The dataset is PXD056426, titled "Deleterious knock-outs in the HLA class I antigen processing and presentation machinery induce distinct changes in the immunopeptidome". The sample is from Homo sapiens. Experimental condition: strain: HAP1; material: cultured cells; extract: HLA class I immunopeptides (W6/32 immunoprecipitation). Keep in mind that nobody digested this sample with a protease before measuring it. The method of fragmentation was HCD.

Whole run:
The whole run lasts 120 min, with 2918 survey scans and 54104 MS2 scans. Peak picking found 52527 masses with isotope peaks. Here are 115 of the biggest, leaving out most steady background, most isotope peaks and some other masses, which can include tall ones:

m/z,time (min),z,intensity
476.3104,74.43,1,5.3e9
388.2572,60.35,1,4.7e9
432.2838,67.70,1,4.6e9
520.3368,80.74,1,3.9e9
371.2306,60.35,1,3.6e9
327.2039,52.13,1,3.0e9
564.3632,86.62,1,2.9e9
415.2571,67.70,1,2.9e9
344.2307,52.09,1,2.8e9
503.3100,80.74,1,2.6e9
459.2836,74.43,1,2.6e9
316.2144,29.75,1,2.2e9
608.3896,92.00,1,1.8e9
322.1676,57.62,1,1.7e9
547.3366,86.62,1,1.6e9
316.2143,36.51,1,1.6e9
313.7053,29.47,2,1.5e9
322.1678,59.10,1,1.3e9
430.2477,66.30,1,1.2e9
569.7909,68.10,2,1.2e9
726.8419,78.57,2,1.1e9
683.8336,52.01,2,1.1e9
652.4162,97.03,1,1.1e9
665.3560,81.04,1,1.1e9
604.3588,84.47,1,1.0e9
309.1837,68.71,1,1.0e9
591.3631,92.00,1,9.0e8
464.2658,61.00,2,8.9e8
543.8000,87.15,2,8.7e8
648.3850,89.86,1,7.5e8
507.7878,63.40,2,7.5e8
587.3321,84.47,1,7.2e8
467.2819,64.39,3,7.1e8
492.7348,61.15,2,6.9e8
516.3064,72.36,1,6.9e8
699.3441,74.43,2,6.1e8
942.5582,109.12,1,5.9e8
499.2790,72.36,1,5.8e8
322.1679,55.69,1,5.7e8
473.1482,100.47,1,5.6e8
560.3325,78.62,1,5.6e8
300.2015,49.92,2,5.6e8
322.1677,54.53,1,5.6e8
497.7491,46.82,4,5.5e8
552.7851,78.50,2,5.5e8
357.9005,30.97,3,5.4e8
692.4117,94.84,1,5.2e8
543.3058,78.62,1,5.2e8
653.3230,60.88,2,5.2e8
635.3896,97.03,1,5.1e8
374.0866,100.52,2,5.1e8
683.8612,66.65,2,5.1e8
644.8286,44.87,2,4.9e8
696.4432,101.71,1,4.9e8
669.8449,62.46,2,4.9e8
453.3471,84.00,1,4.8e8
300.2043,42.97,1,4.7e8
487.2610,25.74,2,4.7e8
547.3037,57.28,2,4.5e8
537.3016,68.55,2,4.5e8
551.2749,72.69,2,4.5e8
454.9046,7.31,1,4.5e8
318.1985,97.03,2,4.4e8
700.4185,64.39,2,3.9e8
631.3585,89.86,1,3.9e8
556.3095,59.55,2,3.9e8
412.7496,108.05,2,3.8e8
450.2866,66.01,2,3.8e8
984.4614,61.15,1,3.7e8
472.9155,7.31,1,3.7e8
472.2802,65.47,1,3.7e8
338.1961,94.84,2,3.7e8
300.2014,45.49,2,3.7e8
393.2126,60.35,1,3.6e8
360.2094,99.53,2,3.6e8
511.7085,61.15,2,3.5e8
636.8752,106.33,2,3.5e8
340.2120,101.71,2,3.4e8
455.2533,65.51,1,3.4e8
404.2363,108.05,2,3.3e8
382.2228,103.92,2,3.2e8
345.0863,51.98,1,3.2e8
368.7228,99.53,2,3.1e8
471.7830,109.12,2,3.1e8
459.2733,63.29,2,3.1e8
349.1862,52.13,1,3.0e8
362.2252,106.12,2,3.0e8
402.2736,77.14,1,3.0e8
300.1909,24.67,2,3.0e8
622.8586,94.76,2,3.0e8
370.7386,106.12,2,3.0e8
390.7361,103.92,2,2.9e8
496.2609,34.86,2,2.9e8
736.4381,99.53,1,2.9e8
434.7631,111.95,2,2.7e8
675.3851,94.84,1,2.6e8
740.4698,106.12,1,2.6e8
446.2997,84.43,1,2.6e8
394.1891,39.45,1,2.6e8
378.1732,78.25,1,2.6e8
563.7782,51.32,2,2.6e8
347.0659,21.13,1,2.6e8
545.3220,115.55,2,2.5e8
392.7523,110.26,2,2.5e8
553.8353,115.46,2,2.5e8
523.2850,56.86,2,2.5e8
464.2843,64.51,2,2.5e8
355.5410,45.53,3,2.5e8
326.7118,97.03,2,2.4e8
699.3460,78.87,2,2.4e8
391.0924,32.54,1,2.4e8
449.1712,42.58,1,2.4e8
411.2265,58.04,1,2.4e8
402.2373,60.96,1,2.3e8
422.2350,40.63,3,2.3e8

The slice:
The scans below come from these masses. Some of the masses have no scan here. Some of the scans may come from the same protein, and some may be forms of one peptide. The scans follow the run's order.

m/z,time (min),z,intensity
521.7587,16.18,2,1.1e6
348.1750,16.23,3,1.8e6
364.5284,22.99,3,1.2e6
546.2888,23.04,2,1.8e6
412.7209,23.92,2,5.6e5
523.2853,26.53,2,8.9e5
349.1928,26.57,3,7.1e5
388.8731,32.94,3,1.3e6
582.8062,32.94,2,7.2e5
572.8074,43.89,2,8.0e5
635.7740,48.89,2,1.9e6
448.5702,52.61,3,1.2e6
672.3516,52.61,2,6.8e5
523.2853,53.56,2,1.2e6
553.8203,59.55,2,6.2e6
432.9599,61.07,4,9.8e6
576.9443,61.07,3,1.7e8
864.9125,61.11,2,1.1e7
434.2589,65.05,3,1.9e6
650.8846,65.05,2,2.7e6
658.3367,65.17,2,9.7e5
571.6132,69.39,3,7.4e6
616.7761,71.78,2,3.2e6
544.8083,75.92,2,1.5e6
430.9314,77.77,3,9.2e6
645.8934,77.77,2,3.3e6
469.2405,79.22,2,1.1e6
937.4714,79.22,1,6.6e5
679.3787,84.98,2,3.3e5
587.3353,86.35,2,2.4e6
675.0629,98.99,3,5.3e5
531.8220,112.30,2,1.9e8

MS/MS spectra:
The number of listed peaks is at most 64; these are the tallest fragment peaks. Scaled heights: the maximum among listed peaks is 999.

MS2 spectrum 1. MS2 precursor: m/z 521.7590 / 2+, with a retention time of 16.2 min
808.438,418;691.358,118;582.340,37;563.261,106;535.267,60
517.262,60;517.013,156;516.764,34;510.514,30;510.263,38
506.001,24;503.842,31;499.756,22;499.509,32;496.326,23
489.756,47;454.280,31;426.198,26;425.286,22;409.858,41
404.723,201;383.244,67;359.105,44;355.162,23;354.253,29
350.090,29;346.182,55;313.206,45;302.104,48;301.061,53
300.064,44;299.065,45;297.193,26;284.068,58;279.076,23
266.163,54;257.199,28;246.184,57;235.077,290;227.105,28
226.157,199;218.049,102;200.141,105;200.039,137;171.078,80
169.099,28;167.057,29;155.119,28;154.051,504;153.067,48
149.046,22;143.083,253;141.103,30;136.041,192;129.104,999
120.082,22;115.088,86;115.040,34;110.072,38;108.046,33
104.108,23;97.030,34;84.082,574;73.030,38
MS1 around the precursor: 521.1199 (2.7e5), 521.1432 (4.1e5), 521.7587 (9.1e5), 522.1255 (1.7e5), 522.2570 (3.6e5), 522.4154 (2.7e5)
Peak labels: 246.184 y2 +KV; 383.244 y3 +H; 454.280 y4 +A; 582.340 y5 +Q; 808.438 y7 +PE; 404.723 y7²⁺; 235.077 b2 +SM(+15.99); 171.078 b2-CH4SO; 489.756 parent-CH4SO²⁺; 84.082 immonium K-NH3; 110.072 immonium H
Putative peptide: SM(+15.99)PEQAHKV
Est. probability: 99%
Source protein: Lon protease homolog 2, peroxisomal (LONP2, Q86WA8)

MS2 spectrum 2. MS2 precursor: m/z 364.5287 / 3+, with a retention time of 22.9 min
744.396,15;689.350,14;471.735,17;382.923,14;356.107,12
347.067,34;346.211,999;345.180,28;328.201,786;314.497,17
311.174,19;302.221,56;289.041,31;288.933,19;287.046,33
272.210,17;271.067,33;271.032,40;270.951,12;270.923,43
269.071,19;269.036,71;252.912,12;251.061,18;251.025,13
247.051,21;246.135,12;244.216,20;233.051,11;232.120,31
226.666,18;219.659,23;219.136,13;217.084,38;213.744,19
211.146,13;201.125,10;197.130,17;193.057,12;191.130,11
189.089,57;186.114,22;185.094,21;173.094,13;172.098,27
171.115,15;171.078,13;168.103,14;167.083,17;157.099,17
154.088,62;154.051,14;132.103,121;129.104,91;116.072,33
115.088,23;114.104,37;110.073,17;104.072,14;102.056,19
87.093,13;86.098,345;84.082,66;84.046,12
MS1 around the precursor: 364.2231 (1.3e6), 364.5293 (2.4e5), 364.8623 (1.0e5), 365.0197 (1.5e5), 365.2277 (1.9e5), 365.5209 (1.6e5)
Peak labels: 132.103 y1 +L; 219.136 y2 +S; 217.084 b2 +SE; 345.180 b3 +K; 173.094 b3²⁺; 689.350 b6 +KTD; 201.125 y2-H2O; 471.735 b9-H2O²⁺; 189.089 a2; 84.046 immonium E-H2O; 84.082 immonium K-NH3; 86.098 immonium L/I; 102.056 immonium E
Putative peptide: SEKKTDPSSL
Est. probability: 99%
Source protein: Nuclear pore complex protein Nup50 (NUP50, Q9UKX7)

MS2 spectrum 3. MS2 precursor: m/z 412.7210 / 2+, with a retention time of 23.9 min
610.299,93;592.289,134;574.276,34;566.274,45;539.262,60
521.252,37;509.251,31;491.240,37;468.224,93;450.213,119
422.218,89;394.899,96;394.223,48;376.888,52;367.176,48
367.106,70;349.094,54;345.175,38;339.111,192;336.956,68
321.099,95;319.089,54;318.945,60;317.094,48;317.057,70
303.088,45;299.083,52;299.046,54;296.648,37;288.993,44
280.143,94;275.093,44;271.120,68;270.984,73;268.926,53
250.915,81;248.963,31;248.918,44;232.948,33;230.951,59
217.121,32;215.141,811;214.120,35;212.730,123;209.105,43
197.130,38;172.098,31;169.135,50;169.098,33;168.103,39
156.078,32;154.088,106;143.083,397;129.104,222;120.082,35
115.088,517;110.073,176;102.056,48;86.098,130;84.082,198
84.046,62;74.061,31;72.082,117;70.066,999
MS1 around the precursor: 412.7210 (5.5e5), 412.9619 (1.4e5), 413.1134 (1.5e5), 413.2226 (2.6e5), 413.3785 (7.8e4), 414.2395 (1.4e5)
Peak labels: 215.141 y2 +PV; 143.083 b2 +AA; 214.120 b3 +A; 422.218 b5 +AH; 509.251 b6 +S; 610.299 b7 +T; 197.130 y2-H2O; 491.240 b6-H2O; 592.289 b7-H2O; 296.648 b7-H2O²⁺; 345.175 b8-H2O²⁺; 115.088 a2; 394.223 a5; 209.105 internal AH; 280.143 internal AAH; 367.176 internal AAHS; 70.066 immonium P; 72.082 immonium V; 74.061 immonium T; 110.073 immonium H
Putative peptide: AAAAHSTPV
Est. probability: 99%
Source protein: Band 4.1-like protein 3 (EPB41L3, Q9Y2J2)

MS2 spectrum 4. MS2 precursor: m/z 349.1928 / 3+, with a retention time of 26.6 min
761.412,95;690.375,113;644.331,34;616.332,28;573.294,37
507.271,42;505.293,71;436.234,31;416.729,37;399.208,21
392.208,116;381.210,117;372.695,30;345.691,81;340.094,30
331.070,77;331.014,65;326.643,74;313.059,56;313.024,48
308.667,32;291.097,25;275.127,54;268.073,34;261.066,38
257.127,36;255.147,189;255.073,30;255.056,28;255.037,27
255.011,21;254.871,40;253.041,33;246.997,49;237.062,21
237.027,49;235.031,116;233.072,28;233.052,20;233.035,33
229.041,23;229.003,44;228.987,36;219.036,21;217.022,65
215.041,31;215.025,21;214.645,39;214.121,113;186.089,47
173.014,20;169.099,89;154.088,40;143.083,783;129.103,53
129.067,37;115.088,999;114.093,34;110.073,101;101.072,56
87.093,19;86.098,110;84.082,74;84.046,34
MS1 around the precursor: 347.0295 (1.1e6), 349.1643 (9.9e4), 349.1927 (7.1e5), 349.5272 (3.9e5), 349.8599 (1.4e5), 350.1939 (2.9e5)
Peak labels: 255.147 y2 +HV; 392.208 y3 +H; 505.293 y4 +I; 690.375 y6 +GQ; 345.691 y6²⁺; 761.412 y7 +A; 381.210 y7²⁺; 416.729 y8²⁺ +A; 143.083 b2 +AA; 214.121 b3 +A; 308.667 y5-NH3²⁺; 372.695 y7-NH3²⁺; 115.088 a2; 129.067 internal AG; 186.089 internal GQ; 257.127 internal AGQ; 275.127 internal HH; 436.234 internal GQIH; 84.046 immonium Q-NH3; 86.098 immonium L/I; 101.072 immonium Q; 110.073 immonium H
Putative peptide: AAAAAGQIHHV
Est. probability: 99%
Source protein: Serine palmitoyltransferase 2 (SPTLC2, O15270)

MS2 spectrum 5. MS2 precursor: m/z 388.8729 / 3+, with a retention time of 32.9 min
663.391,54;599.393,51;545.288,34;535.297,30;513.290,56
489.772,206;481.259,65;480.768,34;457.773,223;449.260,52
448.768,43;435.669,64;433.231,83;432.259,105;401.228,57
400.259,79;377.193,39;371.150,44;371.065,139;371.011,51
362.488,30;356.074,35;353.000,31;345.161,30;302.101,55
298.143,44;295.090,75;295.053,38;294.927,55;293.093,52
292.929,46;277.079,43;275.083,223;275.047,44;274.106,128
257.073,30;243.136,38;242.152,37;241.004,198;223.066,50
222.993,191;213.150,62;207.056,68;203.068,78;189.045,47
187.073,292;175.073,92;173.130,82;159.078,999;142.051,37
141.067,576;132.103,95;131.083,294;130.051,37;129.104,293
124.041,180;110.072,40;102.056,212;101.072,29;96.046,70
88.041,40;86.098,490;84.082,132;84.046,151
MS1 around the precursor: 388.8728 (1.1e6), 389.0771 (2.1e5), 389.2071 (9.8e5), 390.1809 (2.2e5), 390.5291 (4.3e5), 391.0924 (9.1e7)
Peak labels: 132.103 y1 +L; 535.297 y4 +KM(+15.99)Q; 663.391 y5 +K; 432.259 y7²⁺ +SL; 489.772 y8²⁺ +D; 187.073 b2 +GE; 302.101 b3 +D; 242.152 y2-H2O; 243.136 y2-NH3; 599.393 y5-CH4SO; 400.259 y7-CH4SO²⁺; 457.773 y8-CH4SO²⁺; 480.768 y8-H2O²⁺; 481.259 y8-NH3²⁺; 545.288 y9-H2O²⁺; 159.078 a2; 274.106 a3; 84.046 immonium E-H2O; 84.082 immonium K-NH3; 86.098 immonium L/I; 88.041 immonium D; 101.072 immonium Q; 102.056 immonium E
Putative peptide: GEDSLKKM(+15.99)QL
Est. probability: 99%
Source protein: KH domain-containing RNA-binding protein QKI (QKI, Q96PU8)

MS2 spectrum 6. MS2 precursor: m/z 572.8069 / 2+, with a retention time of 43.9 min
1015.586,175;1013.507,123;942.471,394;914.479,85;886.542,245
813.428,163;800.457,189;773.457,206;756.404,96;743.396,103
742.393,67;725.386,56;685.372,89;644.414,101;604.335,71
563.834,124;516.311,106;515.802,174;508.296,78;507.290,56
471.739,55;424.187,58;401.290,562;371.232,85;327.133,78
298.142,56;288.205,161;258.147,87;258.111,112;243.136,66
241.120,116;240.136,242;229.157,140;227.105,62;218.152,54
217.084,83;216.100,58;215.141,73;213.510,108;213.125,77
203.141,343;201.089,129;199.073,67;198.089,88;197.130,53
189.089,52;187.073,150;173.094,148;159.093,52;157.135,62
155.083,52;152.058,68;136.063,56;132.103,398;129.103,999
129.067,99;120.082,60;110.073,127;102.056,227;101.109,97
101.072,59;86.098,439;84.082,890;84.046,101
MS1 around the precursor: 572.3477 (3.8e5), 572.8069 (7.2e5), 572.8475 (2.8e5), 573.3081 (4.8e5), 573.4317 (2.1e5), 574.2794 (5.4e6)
Peak labels: 132.103 y1 +L; 203.141 y2 +A; 201.089 b2 +AE; 685.372 b6; 756.404 b7 +A; 813.428 b8 +G; 942.471 b9 +E; 471.739 b9²⁺; 1013.507 b10 +A; 173.094 a2; 914.479 a9; 258.111 internal AGE; 84.046 immonium E-H2O; 86.098 immonium L/I; 101.072 immonium Q; 102.056 immonium E
Putative peptide: AEQRVTAGEAL
Est. probability: 99%
Source protein: Mitogen-activated protein kinase 12 (MAPK12, P53778)
Likely interfering peptide: KEIEKDLRL (2+, m/z 572.35): 258.147 b2; 288.205 y2; 371.232 b3; 401.290 y3; 516.311 y4; 644.414 y5; 743.396 b6; 773.457 y6; 886.542 y7; 1015.586 y8

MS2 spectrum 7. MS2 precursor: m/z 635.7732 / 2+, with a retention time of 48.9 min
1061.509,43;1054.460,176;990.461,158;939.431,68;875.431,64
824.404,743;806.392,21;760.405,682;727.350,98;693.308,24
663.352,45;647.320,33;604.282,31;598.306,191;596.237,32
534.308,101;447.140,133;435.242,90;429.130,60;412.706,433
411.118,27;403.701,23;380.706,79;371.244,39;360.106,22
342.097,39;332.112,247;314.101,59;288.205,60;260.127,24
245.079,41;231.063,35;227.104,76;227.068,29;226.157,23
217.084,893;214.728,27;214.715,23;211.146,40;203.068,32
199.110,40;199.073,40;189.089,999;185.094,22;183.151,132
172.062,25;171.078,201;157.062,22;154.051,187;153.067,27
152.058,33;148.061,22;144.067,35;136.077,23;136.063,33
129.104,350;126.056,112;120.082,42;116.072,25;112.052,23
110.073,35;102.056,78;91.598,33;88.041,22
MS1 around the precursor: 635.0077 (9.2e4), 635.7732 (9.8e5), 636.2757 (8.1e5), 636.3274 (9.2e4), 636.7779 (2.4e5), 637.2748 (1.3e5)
Peak labels: 288.205 y2 +RL; 435.242 y3 +M(+15.99); 598.306 y4 +Y; 727.350 y5 +E; 824.404 y6 +P; 412.706 y6²⁺; 939.431 y7 +D; 1054.460 y8 +D; 217.084 b2 +SE; 332.112 b3 +D; 447.140 b4 +D; 371.244 y3-CH4SO; 534.308 y4-CH4SO; 663.352 y5-CH4SO; 760.405 y6-CH4SO; 806.392 y6-H2O; 380.706 y6-CH4SO²⁺; 403.701 y6-H2O²⁺; 875.431 y7-CH4SO; 990.461 y8-CH4SO; 199.073 b2-H2O; 314.101 b3-H2O; 429.130 b4-H2O; 189.089 a2; 199.110 internal PE-CO; 203.068 internal DD-CO; 227.068 internal ED-H2O; 227.104 internal PE; 231.063 internal DD; 245.079 internal ED; 342.097 internal EDD-H2O; 360.106 internal EDD; 693.308 internal PEYM(+15.99)R; 88.041 immonium D; 102.056 immonium E; 136.077 immonium Y
Putative peptide: SEDDPEYM(+15.99)RL
Est. probability: 99%
Source protein: Beta-adducin (ADD2, P35612)

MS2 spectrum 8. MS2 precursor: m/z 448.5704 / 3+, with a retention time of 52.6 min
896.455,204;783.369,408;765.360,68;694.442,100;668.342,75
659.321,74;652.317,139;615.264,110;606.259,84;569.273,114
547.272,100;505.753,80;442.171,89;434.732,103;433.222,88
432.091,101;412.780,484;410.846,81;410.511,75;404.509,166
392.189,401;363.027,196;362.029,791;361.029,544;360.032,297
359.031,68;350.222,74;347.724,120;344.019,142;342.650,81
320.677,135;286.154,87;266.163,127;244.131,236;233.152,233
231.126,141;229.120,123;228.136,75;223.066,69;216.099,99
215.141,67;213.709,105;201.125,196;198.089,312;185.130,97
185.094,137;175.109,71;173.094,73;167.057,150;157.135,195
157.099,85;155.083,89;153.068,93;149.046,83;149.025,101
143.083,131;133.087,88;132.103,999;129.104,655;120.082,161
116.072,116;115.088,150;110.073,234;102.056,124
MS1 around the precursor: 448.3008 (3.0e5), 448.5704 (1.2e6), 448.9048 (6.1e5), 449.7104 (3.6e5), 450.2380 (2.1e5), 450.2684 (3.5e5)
Peak labels: 132.103 y1 +L; 233.152 y2 +T; 266.163 b2 +KH; 569.273 b5 +SSE; 668.342 b6 +V; 783.369 b7 +D; 392.189 b7²⁺; 896.455 b8 +I; 505.753 b9²⁺ +N; 215.141 y2-H2O; 765.360 b7-H2O; 547.272 b10-H2O²⁺; 102.056 immonium E; 110.073 immonium H
Putative peptide: KHSSEVDINTTL
Est. probability: 99%
Source protein: Exportin-4 (XPO4, Q9C0E2)

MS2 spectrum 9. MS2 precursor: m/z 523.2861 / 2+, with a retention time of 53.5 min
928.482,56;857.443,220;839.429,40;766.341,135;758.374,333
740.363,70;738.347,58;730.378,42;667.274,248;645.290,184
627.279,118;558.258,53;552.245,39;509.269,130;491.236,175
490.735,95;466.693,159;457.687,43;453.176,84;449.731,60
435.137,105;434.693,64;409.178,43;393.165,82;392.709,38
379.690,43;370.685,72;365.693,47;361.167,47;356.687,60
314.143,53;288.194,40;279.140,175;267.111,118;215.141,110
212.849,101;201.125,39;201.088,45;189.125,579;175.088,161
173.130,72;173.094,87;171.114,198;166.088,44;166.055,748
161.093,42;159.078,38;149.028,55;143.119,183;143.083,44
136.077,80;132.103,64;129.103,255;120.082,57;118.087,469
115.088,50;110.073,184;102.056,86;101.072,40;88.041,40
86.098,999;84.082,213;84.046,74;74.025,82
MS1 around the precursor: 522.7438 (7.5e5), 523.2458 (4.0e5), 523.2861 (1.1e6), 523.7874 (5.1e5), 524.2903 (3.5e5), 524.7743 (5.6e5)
Peak labels: 118.087 y1 +V; 189.125 y2 +A; 288.194 y3 +V; 558.258 b5; 645.290 b6 +S; 758.374 b7 +I; 379.690 b7²⁺; 857.443 b8 +V; 928.482 b9 +A; 171.114 y2-H2O; 627.279 b6-H2O; 314.143 b6-H2O²⁺; 740.363 b7-H2O; 370.685 b7-H2O²⁺; 839.429 b8-H2O; 730.378 a7; 84.046 immonium E-H2O; 84.082 immonium K-NH3; 86.098 immonium L/I; 88.041 immonium D; 101.072 immonium Q; 102.056 immonium E
Putative peptide: KEDGQSIVAV
Est. probability: 98%
Source protein: tRNA (uracil-5-)-methyltransferase homolog B (TRMT2B, Q96GJ1)
Likely interfering peptide: HEADVDVLM(+15.99) (2+, m/z 522.74): 166.055 y1; 267.111 b2; 279.140 y2; 453.176 b4; 552.245 b5; 667.274 b6; 766.341 b7

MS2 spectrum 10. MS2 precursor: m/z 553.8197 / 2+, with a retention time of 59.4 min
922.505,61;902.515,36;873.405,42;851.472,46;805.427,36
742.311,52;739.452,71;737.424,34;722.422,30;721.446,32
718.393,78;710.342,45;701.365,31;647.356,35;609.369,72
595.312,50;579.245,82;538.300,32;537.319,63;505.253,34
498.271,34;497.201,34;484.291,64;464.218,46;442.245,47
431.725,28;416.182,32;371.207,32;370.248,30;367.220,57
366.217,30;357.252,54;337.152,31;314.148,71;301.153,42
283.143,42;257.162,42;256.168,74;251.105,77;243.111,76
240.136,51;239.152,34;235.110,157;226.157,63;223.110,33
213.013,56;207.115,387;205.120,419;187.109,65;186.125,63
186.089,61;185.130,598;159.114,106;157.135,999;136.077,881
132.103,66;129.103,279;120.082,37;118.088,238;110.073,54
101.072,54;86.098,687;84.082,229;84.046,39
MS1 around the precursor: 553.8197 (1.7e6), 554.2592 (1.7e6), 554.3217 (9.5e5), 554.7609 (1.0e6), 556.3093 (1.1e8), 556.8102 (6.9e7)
Peak labels: 118.088 y1 +V; 205.120 y2 +S; 609.369 y5 +KLY; 737.424 y6 +Q; 851.472 y7 +N; 922.505 y8 +A; 185.130 b2 +AL; 256.168 b3 +A; 498.271 b5 +NQ; 739.452 b7 +KL; 902.515 b8 +Y; 187.109 y2-H2O; 721.446 b7-H2O; 722.422 b7-NH3; 157.135 a2; 186.089 internal AN; 223.110 internal YS-CO; 243.111 internal NQ; 251.105 internal YS; 257.162 internal QK; 314.148 internal ANQ; 370.248 internal QKL; 371.207 internal NQK; 442.245 internal ANQK; 484.291 internal NQKL; 84.046 immonium Q-NH3; 84.082 immonium K-NH3; 86.098 immonium L/I; 101.072 immonium Q; 136.077 immonium Y
Putative peptide: ALANQKLYSV
Est. probability: 99%
Source protein: Midasin (MDN1, Q9NU22)

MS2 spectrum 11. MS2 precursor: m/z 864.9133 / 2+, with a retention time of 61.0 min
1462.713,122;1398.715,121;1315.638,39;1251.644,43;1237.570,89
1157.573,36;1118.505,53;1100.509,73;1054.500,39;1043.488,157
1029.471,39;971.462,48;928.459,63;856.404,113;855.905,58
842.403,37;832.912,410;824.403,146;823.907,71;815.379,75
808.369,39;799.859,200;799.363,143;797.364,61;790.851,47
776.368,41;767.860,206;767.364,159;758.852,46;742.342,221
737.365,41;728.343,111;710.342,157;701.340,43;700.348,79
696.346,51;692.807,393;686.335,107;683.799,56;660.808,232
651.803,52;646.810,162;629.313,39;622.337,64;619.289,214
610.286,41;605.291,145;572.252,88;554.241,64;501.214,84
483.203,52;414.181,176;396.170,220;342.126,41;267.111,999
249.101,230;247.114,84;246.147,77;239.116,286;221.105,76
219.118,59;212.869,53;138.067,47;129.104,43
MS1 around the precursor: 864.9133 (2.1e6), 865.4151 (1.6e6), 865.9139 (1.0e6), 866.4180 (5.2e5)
Peak labels: 246.147 y2 +NL; 629.313 y5 +HM(+15.99)V; 686.335 y6 +G; 1029.471 y9 +DID; 1157.573 y10 +K; 1315.638 y12 +SA; 1462.713 y13 +F; 267.111 b2 +HE; 414.181 b3 +F; 501.214 b4 +S; 572.252 b5 +A; 700.348 b6 +K; 815.379 b7 +D; 928.459 b8 +I; 1043.488 b9 +D; 1100.509 b10 +G; 1237.570 b11 +H; 619.289 b11²⁺; 692.807 b12²⁺ +M(+15.99); 742.342 b13²⁺ +V; 799.363 b14²⁺ +N; 622.337 y6-CH4SO; 737.365 y7-CH4SO; 1251.644 y12-CH4SO; 1398.715 y13-CH4SO; 249.101 b2-H2O; 396.170 b3-H2O; 483.203 b4-H2O; 554.241 b5-H2O; 797.364 b7-H2O; 610.286 b11-H2O²⁺; 683.799 b12-H2O²⁺; 790.851 b14-NH3²⁺; 239.116 a2; 832.912 parent-CH4SO²⁺; 855.905 parent-H2O²⁺; 856.404 parent-NH3²⁺; 219.118 internal M(+15.99)V-CO; 247.114 internal M(+15.99)V; 342.126 internal GHM(+15.99); 701.340 b6 M+1; 799.859 b14²⁺ M+1
Putative peptide: HEFSAKDIDGHM(+15.99)VNL
Est. probability: 99%
Source protein: Phospholipid hydroperoxide glutathione peroxidase GPX4 (GPX4, P36969)

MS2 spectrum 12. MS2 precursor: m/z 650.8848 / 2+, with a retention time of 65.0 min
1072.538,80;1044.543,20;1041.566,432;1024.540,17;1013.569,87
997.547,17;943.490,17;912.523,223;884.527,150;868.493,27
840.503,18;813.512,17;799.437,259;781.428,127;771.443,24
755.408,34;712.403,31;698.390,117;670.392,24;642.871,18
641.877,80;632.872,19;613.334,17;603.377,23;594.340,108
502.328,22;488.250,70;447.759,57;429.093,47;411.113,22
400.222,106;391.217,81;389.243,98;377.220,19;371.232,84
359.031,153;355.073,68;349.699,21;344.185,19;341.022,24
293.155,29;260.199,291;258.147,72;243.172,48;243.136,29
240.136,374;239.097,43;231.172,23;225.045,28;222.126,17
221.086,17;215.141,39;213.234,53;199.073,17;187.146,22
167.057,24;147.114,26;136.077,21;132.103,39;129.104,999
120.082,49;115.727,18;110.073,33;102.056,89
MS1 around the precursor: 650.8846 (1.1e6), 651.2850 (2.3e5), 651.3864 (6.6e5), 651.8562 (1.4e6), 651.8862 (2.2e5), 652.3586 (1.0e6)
Peak labels: 132.103 y1 +L; 260.199 y2 +K; 389.243 y3 +E; 502.328 y4 +I; 603.377 y5 +T; 813.512 y7 +PL; 488.250 b4; 293.155 b5²⁺ +P; 698.390 b6 +L; 349.699 b6²⁺; 799.437 b7 +T; 400.222 b7²⁺; 912.523 b8 +I; 1041.566 b9 +E; 243.172 y2-NH3; 371.232 y3-H2O; 781.428 b7-H2O; 391.217 b7-H2O²⁺; 447.759 b8-H2O²⁺; 1024.540 b9-NH3; 670.392 a6; 771.443 a7; 884.527 a8; 1013.569 a9; 641.877 parent-H2O²⁺; 187.146 internal LT-CO; 215.141 internal LT; 240.136 internal EK-H2O; 243.136 internal IE; 258.147 internal EK; 344.185 internal TIE; 102.056 immonium E
Putative peptide: RETTPLTIEKL
Est. probability: 99%
Source protein: G1/S-specific cyclin-D3 (CCND3, P30281)

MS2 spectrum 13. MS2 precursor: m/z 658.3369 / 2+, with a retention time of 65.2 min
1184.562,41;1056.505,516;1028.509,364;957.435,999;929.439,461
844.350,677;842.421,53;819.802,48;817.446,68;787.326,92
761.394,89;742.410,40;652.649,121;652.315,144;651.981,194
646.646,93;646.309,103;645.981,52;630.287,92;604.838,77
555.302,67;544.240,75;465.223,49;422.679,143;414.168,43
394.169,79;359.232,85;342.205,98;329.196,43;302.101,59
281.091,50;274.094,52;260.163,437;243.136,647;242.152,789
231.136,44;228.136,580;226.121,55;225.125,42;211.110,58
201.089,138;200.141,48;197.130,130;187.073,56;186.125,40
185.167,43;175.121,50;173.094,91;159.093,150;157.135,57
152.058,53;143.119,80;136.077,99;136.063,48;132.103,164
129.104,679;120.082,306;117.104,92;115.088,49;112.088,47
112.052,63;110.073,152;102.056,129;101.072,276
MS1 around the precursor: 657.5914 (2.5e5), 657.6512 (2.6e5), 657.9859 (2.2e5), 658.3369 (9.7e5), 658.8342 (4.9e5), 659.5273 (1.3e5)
Peak labels: 132.103 y1 +L; 260.163 y2 +Q; 359.232 y3 +V; 544.240 b4; 787.326 b6 +NE; 394.169 b6²⁺; 844.350 b7 +G; 422.679 b7²⁺; 957.435 b8 +I; 1056.505 b9 +V; 1184.562 b10 +Q; 242.152 y2-H2O; 243.136 y2-NH3; 342.205 y3-NH3; 414.168 b7-NH3²⁺; 929.439 a8; 1028.509 a9; 101.072 immonium Q; 102.056 immonium E; 112.088 immonium R-NH3
Putative peptide: REEENEGIVQL
Est. probability: 99%
Source protein: Cullin-5 (CUL5, Q93034)

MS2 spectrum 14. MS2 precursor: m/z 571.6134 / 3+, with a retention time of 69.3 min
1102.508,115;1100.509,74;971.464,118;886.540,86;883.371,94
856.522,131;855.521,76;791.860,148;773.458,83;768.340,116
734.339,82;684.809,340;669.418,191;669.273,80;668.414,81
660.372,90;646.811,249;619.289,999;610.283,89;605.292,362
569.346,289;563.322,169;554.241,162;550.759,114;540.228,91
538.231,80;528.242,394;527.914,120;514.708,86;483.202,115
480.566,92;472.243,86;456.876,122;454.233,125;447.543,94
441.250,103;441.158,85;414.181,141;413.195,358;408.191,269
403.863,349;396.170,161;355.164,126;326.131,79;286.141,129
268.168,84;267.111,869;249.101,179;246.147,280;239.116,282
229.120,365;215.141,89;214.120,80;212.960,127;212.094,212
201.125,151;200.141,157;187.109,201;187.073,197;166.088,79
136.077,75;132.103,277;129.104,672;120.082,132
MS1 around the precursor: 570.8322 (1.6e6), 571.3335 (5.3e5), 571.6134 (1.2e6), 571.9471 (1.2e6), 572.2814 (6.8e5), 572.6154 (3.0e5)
Compared with scan 11, this peptide measures about 15.99 Da lighter. Shared peaks include that scan's b2, b3, b10, b11²⁺ and y2. Shifted by that mass, divided by the ion's charge: that scan's b12²⁺ to 684.809, b13²⁺ to 734.339.
Peak labels: 132.103 y1 +L; 246.147 y2 +N; 267.111 b2 +HE; 414.181 b3 +F; 408.191 b7²⁺; 1100.509 b10 +IDG; 550.759 b10²⁺; 619.289 b11²⁺ +H; 684.809 b12²⁺ +M; 734.339 b13²⁺ +V; 229.120 y2-NH3; 768.340 y7-NH3; 249.101 b2-H2O; 396.170 b3-H2O; 483.202 b4-H2O; 554.241 b5-H2O; 610.283 b11-H2O²⁺; 239.116 a2; 200.141 internal AK; 214.120 internal VN; 286.141 internal IDG; 326.131 internal GHM; 441.158 internal DGHM; 472.243 internal KDID; 120.082 immonium F
Putative peptide: HEFSAKDIDGHMVNL
Est. probability: 99%
Source protein: Phospholipid hydroperoxide glutathione peroxidase GPX4 (GPX4, P36969)

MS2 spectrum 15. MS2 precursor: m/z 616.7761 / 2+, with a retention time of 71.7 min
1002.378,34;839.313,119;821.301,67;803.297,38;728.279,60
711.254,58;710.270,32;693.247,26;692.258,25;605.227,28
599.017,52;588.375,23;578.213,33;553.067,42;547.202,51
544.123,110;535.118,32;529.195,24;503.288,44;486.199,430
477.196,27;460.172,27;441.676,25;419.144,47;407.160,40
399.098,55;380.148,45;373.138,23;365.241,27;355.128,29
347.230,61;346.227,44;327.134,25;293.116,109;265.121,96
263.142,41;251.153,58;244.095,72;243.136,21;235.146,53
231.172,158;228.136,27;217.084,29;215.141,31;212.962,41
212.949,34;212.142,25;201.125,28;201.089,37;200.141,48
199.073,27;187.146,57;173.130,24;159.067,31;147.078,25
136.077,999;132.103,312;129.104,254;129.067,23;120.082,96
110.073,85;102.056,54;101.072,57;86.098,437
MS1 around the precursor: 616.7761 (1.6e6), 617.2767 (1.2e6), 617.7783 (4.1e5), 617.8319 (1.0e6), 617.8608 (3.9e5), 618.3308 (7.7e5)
Peak labels: 132.103 y1 +L; 231.172 y2 +V; 293.116 b2 +YE; 380.148 b3 +S; 711.254 b6 +SED; 839.313 b7 +Q; 1002.378 b8 +Y; 578.213 b5-H2O; 693.247 b6-H2O; 821.301 b7-H2O; 265.121 a2; 199.073 internal ES-H2O; 217.084 internal ES; 235.146 internal YV-CO; 244.095 internal DQ; 263.142 internal YV; 355.128 internal EDQ-H2O; 373.138 internal EDQ; 407.160 internal DQY; 419.144 internal SSED; 460.172 internal SEDQ; 86.098 immonium L/I; 101.072 immonium Q; 102.056 immonium E; 136.077 immonium Y
Putative peptide: YESSEDQYVL
Est. probability: 99%
Source protein: Store-operated calcium entry-associated regulatory factor (SARAF, Q96BY9)

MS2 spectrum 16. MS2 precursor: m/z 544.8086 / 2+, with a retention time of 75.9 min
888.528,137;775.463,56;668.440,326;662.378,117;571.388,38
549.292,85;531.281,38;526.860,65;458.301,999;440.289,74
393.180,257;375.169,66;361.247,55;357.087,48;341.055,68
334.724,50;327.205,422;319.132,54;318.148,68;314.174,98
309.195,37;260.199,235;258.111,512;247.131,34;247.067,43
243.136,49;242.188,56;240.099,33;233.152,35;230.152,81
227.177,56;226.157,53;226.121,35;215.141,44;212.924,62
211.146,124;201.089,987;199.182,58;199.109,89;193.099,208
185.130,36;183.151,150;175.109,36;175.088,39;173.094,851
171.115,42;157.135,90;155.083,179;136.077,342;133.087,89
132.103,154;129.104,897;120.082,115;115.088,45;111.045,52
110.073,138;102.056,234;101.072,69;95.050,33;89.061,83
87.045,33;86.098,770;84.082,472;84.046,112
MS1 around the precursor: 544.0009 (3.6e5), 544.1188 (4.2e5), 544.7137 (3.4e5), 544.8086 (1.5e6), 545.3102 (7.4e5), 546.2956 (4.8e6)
Peak labels: 132.103 y1 +L; 260.199 y2 +K; 361.247 y3 +T; 458.301 y4 +P; 571.388 y5 +I; 668.440 y6 +P; 334.724 y6²⁺; 888.528 y8 +GY; 201.089 b2 +AE; 258.111 b3 +G; 242.188 y2-H2O; 440.289 y4-H2O; 240.099 b3-H2O; 173.094 a2; 171.115 internal PT-CO; 183.151 internal PI-CO; 199.109 internal PT; 211.146 internal PI; 230.152 internal TK; 309.195 internal PTK-H2O; 318.148 internal GYP; 327.205 internal PTK; 84.046 immonium E-H2O; 84.082 immonium K-NH3; 86.098 immonium L/I; 102.056 immonium E; 136.077 immonium Y
Putative peptide: AEGYPIPTKL
Est. probability: 99%
Source protein: Cyclic AMP-responsive element-binding protein 3-like protein 1 (CREB3L1, Q96BA8) (or a close relative)

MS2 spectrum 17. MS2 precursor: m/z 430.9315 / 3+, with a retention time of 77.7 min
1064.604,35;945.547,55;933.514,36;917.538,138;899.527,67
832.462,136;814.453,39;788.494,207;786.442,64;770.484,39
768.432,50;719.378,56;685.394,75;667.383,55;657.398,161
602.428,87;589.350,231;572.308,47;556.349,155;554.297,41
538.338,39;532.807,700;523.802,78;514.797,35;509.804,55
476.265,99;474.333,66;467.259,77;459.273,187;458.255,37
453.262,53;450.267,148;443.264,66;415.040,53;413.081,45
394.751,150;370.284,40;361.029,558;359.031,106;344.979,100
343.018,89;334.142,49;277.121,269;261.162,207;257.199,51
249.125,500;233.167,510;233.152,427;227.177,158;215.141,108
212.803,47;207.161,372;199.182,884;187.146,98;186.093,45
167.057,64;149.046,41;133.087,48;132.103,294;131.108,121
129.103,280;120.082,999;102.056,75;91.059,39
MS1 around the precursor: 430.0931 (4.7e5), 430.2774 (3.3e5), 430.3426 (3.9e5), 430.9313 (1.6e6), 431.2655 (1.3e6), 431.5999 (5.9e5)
Peak labels: 132.103 y1 +I; 233.152 y2 +T; 474.333 y4 +KI; 602.428 y5 +K; 788.494 y7 +GE; 394.751 y7²⁺; 917.538 y8 +E; 459.273 y8²⁺; 1064.604 y9 +F; 532.807 y9²⁺; 589.350 y10²⁺ +L; 227.177 b2 +LL; 945.547 b8; 215.141 y2-H2O; 770.484 y7-H2O; 899.527 y8-H2O; 450.267 y8-H2O²⁺; 523.802 y9-H2O²⁺; 199.182 a2; 233.167 internal LF-CO; 249.125 internal FE-CO; 257.199 internal KK; 261.162 internal LF; 277.121 internal FE; 334.142 internal FEG; 370.284 internal KKI; 443.264 internal GEKK; 102.056 immonium E; 120.082 immonium F
Putative peptide: LLFEGEKKITI
Est. probability: 99%
Source protein: DNA-directed RNA polymerase II subunit RPB11-a (POLR2J, P52435)

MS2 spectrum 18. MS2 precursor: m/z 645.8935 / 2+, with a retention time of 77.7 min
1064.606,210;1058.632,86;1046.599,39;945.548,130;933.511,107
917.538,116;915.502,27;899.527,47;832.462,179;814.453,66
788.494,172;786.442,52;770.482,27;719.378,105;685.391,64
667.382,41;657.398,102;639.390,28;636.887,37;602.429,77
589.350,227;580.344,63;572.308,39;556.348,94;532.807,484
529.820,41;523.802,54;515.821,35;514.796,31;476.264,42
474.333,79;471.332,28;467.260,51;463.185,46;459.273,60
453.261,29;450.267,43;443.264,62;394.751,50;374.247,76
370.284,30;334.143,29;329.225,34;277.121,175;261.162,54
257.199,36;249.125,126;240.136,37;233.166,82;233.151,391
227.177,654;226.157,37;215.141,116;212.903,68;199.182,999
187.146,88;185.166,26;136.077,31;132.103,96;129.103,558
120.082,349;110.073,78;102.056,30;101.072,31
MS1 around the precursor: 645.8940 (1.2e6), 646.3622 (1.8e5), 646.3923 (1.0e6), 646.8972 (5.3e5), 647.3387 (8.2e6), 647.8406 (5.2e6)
The same neutral mass as scan 17, in a different charge state and at about the same time. Recurring here: that scan's y5, y7, y7²⁺, y8, y8²⁺, y9, y9²⁺ and y10²⁺.
Peak labels: 132.103 y1 +I; 233.151 y2 +T; 474.333 y4 +KI; 602.429 y5 +K; 788.494 y7 +GE; 394.751 y7²⁺; 917.538 y8 +E; 459.273 y8²⁺; 1064.606 y9 +F; 532.807 y9²⁺; 589.350 y10²⁺ +L; 227.177 b2 +LL; 374.247 b3 +F; 945.548 b8; 1058.632 b9 +I; 529.820 b9²⁺; 580.344 b10²⁺ +T; 215.141 y2-H2O; 770.482 y7-H2O; 899.527 y8-H2O; 450.267 y8-H2O²⁺; 1046.599 y9-H2O; 523.802 y9-H2O²⁺; 199.182 a2; 636.887 parent-H2O²⁺; 233.166 internal LF-CO; 249.125 internal FE-CO; 257.199 internal KK; 261.162 internal LF; 277.121 internal FE; 334.143 internal FEG; 370.284 internal KKI; 443.264 internal GEKK; 463.185 internal FEGE; 471.332 internal KKIT; 102.056 immonium E; 120.082 immonium F
Putative peptide: LLFEGEKKITI
Est. probability: 99%
Source protein: DNA-directed RNA polymerase II subunit RPB11-a (POLR2J, P52435)

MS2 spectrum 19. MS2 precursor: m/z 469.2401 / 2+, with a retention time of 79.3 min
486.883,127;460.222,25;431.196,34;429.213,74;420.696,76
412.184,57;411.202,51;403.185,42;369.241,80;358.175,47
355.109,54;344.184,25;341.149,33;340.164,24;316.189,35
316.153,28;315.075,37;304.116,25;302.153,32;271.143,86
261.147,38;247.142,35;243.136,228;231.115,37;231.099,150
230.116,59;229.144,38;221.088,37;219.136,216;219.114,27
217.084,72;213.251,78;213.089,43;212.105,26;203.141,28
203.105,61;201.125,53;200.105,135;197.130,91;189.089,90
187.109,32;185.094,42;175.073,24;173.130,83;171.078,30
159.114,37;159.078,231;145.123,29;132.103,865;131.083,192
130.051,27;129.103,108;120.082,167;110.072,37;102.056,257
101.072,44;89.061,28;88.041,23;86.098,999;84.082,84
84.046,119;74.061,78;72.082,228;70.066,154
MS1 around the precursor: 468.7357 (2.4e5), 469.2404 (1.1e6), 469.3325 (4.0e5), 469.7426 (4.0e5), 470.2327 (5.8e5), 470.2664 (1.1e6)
Peak labels: 132.103 y1 +L; 261.147 y2 +E; 159.078 b2 +SA; 230.116 b3 +A; 358.175 b4 +Q; 429.213 b5 +A; 243.136 y2-H2O; 344.184 y3-H2O; 212.105 b3-H2O; 340.164 b4-H2O; 341.149 b4-NH3; 411.202 b5-H2O; 412.184 b5-NH3; 131.083 a2; 200.105 internal AQ; 203.105 internal TE-CO; 213.089 internal TE-H2O; 219.114 internal AF; 231.099 internal TE; 271.143 internal AAQ; 74.061 immonium T; 84.046 immonium E-H2O; 86.098 immonium L/I; 101.072 immonium Q; 102.056 immonium E; 120.082 immonium F
Putative peptide: SAAQAFTEL
Est. probability: 99%
Source protein: E3 ubiquitin-protein ligase TTC3 (TTC3, P53804)

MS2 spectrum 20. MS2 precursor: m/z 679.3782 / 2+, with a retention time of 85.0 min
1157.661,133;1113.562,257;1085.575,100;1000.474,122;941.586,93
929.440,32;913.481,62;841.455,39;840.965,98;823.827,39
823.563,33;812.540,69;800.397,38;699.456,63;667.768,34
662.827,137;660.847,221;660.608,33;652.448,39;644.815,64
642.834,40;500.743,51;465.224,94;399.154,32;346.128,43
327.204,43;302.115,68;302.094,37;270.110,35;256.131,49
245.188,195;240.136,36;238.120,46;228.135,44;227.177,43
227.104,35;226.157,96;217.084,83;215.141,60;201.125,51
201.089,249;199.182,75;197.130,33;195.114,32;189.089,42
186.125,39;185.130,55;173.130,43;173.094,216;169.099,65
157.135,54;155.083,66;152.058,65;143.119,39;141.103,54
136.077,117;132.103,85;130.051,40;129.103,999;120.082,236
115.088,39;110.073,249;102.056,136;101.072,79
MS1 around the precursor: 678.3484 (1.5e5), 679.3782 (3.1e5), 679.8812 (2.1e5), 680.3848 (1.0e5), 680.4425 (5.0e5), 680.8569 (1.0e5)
Peak labels: 132.103 y1 +L; 245.188 y2 +I; 699.456 y6; 812.540 y7 +L; 941.586 y8 +E; 1157.661 y10 +SE; 201.089 b2 +AE; 929.440 b8; 465.224 b8²⁺; 1000.474 b9 +A; 500.743 b9²⁺; 1113.562 b10 +L; 227.177 y2-H2O; 270.110 b3-H2O; 399.154 b4-H2O; 173.094 a2; 1085.575 a10; 346.128 internal ESE; 102.056 immonium E
Putative peptide: AESEELNRALIL
Est. probability: 99%
Source protein: Mediator of RNA polymerase II transcription subunit 23 (MED23, Q9ULK4)

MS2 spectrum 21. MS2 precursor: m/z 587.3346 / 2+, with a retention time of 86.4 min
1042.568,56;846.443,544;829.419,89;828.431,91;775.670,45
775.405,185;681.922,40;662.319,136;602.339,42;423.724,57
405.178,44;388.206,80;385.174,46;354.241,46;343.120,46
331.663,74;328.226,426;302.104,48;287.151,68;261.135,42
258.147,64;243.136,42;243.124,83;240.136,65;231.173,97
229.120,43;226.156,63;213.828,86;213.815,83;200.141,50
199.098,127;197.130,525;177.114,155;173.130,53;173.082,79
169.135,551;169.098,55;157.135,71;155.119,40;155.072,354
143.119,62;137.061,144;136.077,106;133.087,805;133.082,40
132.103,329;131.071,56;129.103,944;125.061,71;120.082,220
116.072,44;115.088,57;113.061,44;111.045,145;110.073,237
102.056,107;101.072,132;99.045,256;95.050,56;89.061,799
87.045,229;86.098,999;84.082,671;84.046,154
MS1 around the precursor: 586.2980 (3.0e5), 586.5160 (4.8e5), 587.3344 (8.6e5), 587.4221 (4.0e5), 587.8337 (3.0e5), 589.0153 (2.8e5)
Peak labels: 132.103 y1 +L; 231.173 y2 +V; 328.226 y3 +P; 258.147 b2 +KE; 662.319 b5 +FEQ; 331.663 b5²⁺; 775.405 b6 +L; 388.206 b6²⁺; 846.443 b7 +A; 423.724 b7²⁺; 1042.568 b9 +PV; 240.136 b2-H2O; 828.431 b7-H2O; 829.419 b7-NH3; 405.178 internal FEQ; 84.046 immonium E-H2O; 84.082 immonium K-NH3; 86.098 immonium L/I; 101.072 immonium Q; 102.056 immonium E; 120.082 immonium F
Putative peptide: KEFEQLAPVL
Est. probability: 99%
Source protein: Chitinase domain-containing protein 1 (CHID1, Q9BWS9)

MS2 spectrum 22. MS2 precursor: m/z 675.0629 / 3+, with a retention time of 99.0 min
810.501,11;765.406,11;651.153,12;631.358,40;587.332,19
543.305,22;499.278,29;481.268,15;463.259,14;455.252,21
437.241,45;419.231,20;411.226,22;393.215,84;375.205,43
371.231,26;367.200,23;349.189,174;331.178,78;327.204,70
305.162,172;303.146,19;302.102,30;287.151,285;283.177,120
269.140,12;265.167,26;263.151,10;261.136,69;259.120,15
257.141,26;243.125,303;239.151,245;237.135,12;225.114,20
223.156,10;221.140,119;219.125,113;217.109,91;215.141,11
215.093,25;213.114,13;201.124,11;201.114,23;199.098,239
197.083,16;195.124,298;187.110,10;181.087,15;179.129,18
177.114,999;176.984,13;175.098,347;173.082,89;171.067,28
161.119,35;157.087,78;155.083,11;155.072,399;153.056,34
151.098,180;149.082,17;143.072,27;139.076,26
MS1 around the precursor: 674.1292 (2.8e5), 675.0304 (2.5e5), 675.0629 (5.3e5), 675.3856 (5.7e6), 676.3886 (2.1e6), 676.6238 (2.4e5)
Peak labels: none made
Putative peptide: no reliable match

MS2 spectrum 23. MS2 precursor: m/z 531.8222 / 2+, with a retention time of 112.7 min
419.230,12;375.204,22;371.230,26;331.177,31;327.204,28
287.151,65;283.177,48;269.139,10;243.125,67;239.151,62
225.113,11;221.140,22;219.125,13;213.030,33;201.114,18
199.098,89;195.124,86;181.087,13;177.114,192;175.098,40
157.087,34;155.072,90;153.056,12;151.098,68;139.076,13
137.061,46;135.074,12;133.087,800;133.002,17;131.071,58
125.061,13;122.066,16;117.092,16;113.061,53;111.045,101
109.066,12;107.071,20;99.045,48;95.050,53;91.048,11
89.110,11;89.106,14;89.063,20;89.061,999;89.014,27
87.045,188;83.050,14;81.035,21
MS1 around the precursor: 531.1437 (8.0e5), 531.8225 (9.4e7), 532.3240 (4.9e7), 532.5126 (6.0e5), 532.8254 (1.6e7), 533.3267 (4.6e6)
Peak labels: none made
Putative peptide: unknown

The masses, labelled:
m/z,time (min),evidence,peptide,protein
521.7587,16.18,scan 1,SM(+15.99)PEQAHKV,LONP2
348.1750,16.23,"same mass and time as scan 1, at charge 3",SM(+15.99)PEQAHKV,LONP2
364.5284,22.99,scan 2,SEKKTDPSSL,NUP50
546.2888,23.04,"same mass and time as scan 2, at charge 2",SEKKTDPSSL,NUP50
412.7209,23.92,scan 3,AAAAHSTPV,EPB41L3
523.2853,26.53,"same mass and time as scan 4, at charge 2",AAAAAGQIHHV,SPTLC2
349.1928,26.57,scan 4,AAAAAGQIHHV,SPTLC2
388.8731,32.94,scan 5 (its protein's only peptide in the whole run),GEDSLKKM(+15.99)QL,QKI (rests on one peptide)
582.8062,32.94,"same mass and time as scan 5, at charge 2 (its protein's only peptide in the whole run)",GEDSLKKM(+15.99)QL,QKI (rests on one peptide)
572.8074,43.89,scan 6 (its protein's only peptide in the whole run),AEQRVTAGEAL,MAPK12 (rests on one peptide)
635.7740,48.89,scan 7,SEDDPEYM(+15.99)RL,ADD2
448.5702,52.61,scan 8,KHSSEVDINTTL,XPO4
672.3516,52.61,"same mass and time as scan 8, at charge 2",KHSSEVDINTTL,XPO4
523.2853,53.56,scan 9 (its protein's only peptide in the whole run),KEDGQSIVAV,TRMT2B (rests on one peptide)
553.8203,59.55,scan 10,ALANQKLYSV,MDN1
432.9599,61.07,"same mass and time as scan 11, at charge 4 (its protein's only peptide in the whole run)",HEFSAKDIDGHM(+15.99)VNL,GPX4 (rests on one peptide)
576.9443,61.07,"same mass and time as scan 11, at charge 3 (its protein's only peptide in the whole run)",HEFSAKDIDGHM(+15.99)VNL,GPX4 (rests on one peptide)
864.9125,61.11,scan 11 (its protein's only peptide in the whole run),HEFSAKDIDGHM(+15.99)VNL,GPX4 (rests on one peptide)
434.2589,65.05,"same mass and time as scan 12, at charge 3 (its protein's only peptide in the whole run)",RETTPLTIEKL,CCND3 (rests on one peptide)
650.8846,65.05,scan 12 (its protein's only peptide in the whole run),RETTPLTIEKL,CCND3 (rests on one peptide)
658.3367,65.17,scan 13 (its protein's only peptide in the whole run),REEENEGIVQL,CUL5 (rests on one peptide)
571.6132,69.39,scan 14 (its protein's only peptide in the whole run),HEFSAKDIDGHMVNL,GPX4 (rests on one peptide)
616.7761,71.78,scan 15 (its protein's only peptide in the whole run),YESSEDQYVL,SARAF (rests on one peptide)
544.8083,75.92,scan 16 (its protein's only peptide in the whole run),AEGYPIPTKL,CREB3L1 (or a close relative) (rests on one peptide)
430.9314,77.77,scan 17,LLFEGEKKITI,POLR2J
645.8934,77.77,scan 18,LLFEGEKKITI,POLR2J
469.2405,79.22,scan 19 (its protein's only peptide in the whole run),SAAQAFTEL,TTC3 (rests on one peptide)
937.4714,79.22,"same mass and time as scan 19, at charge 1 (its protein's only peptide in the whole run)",SAAQAFTEL,TTC3 (rests on one peptide)
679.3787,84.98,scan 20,AESEELNRALIL,MED23
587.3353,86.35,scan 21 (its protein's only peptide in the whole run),KEFEQLAPVL,CHID1 (rests on one peptide)
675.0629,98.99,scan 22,no label,-
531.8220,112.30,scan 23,"probably a PEG-type polymer or detergent, one of a series with steps of C2H4O",-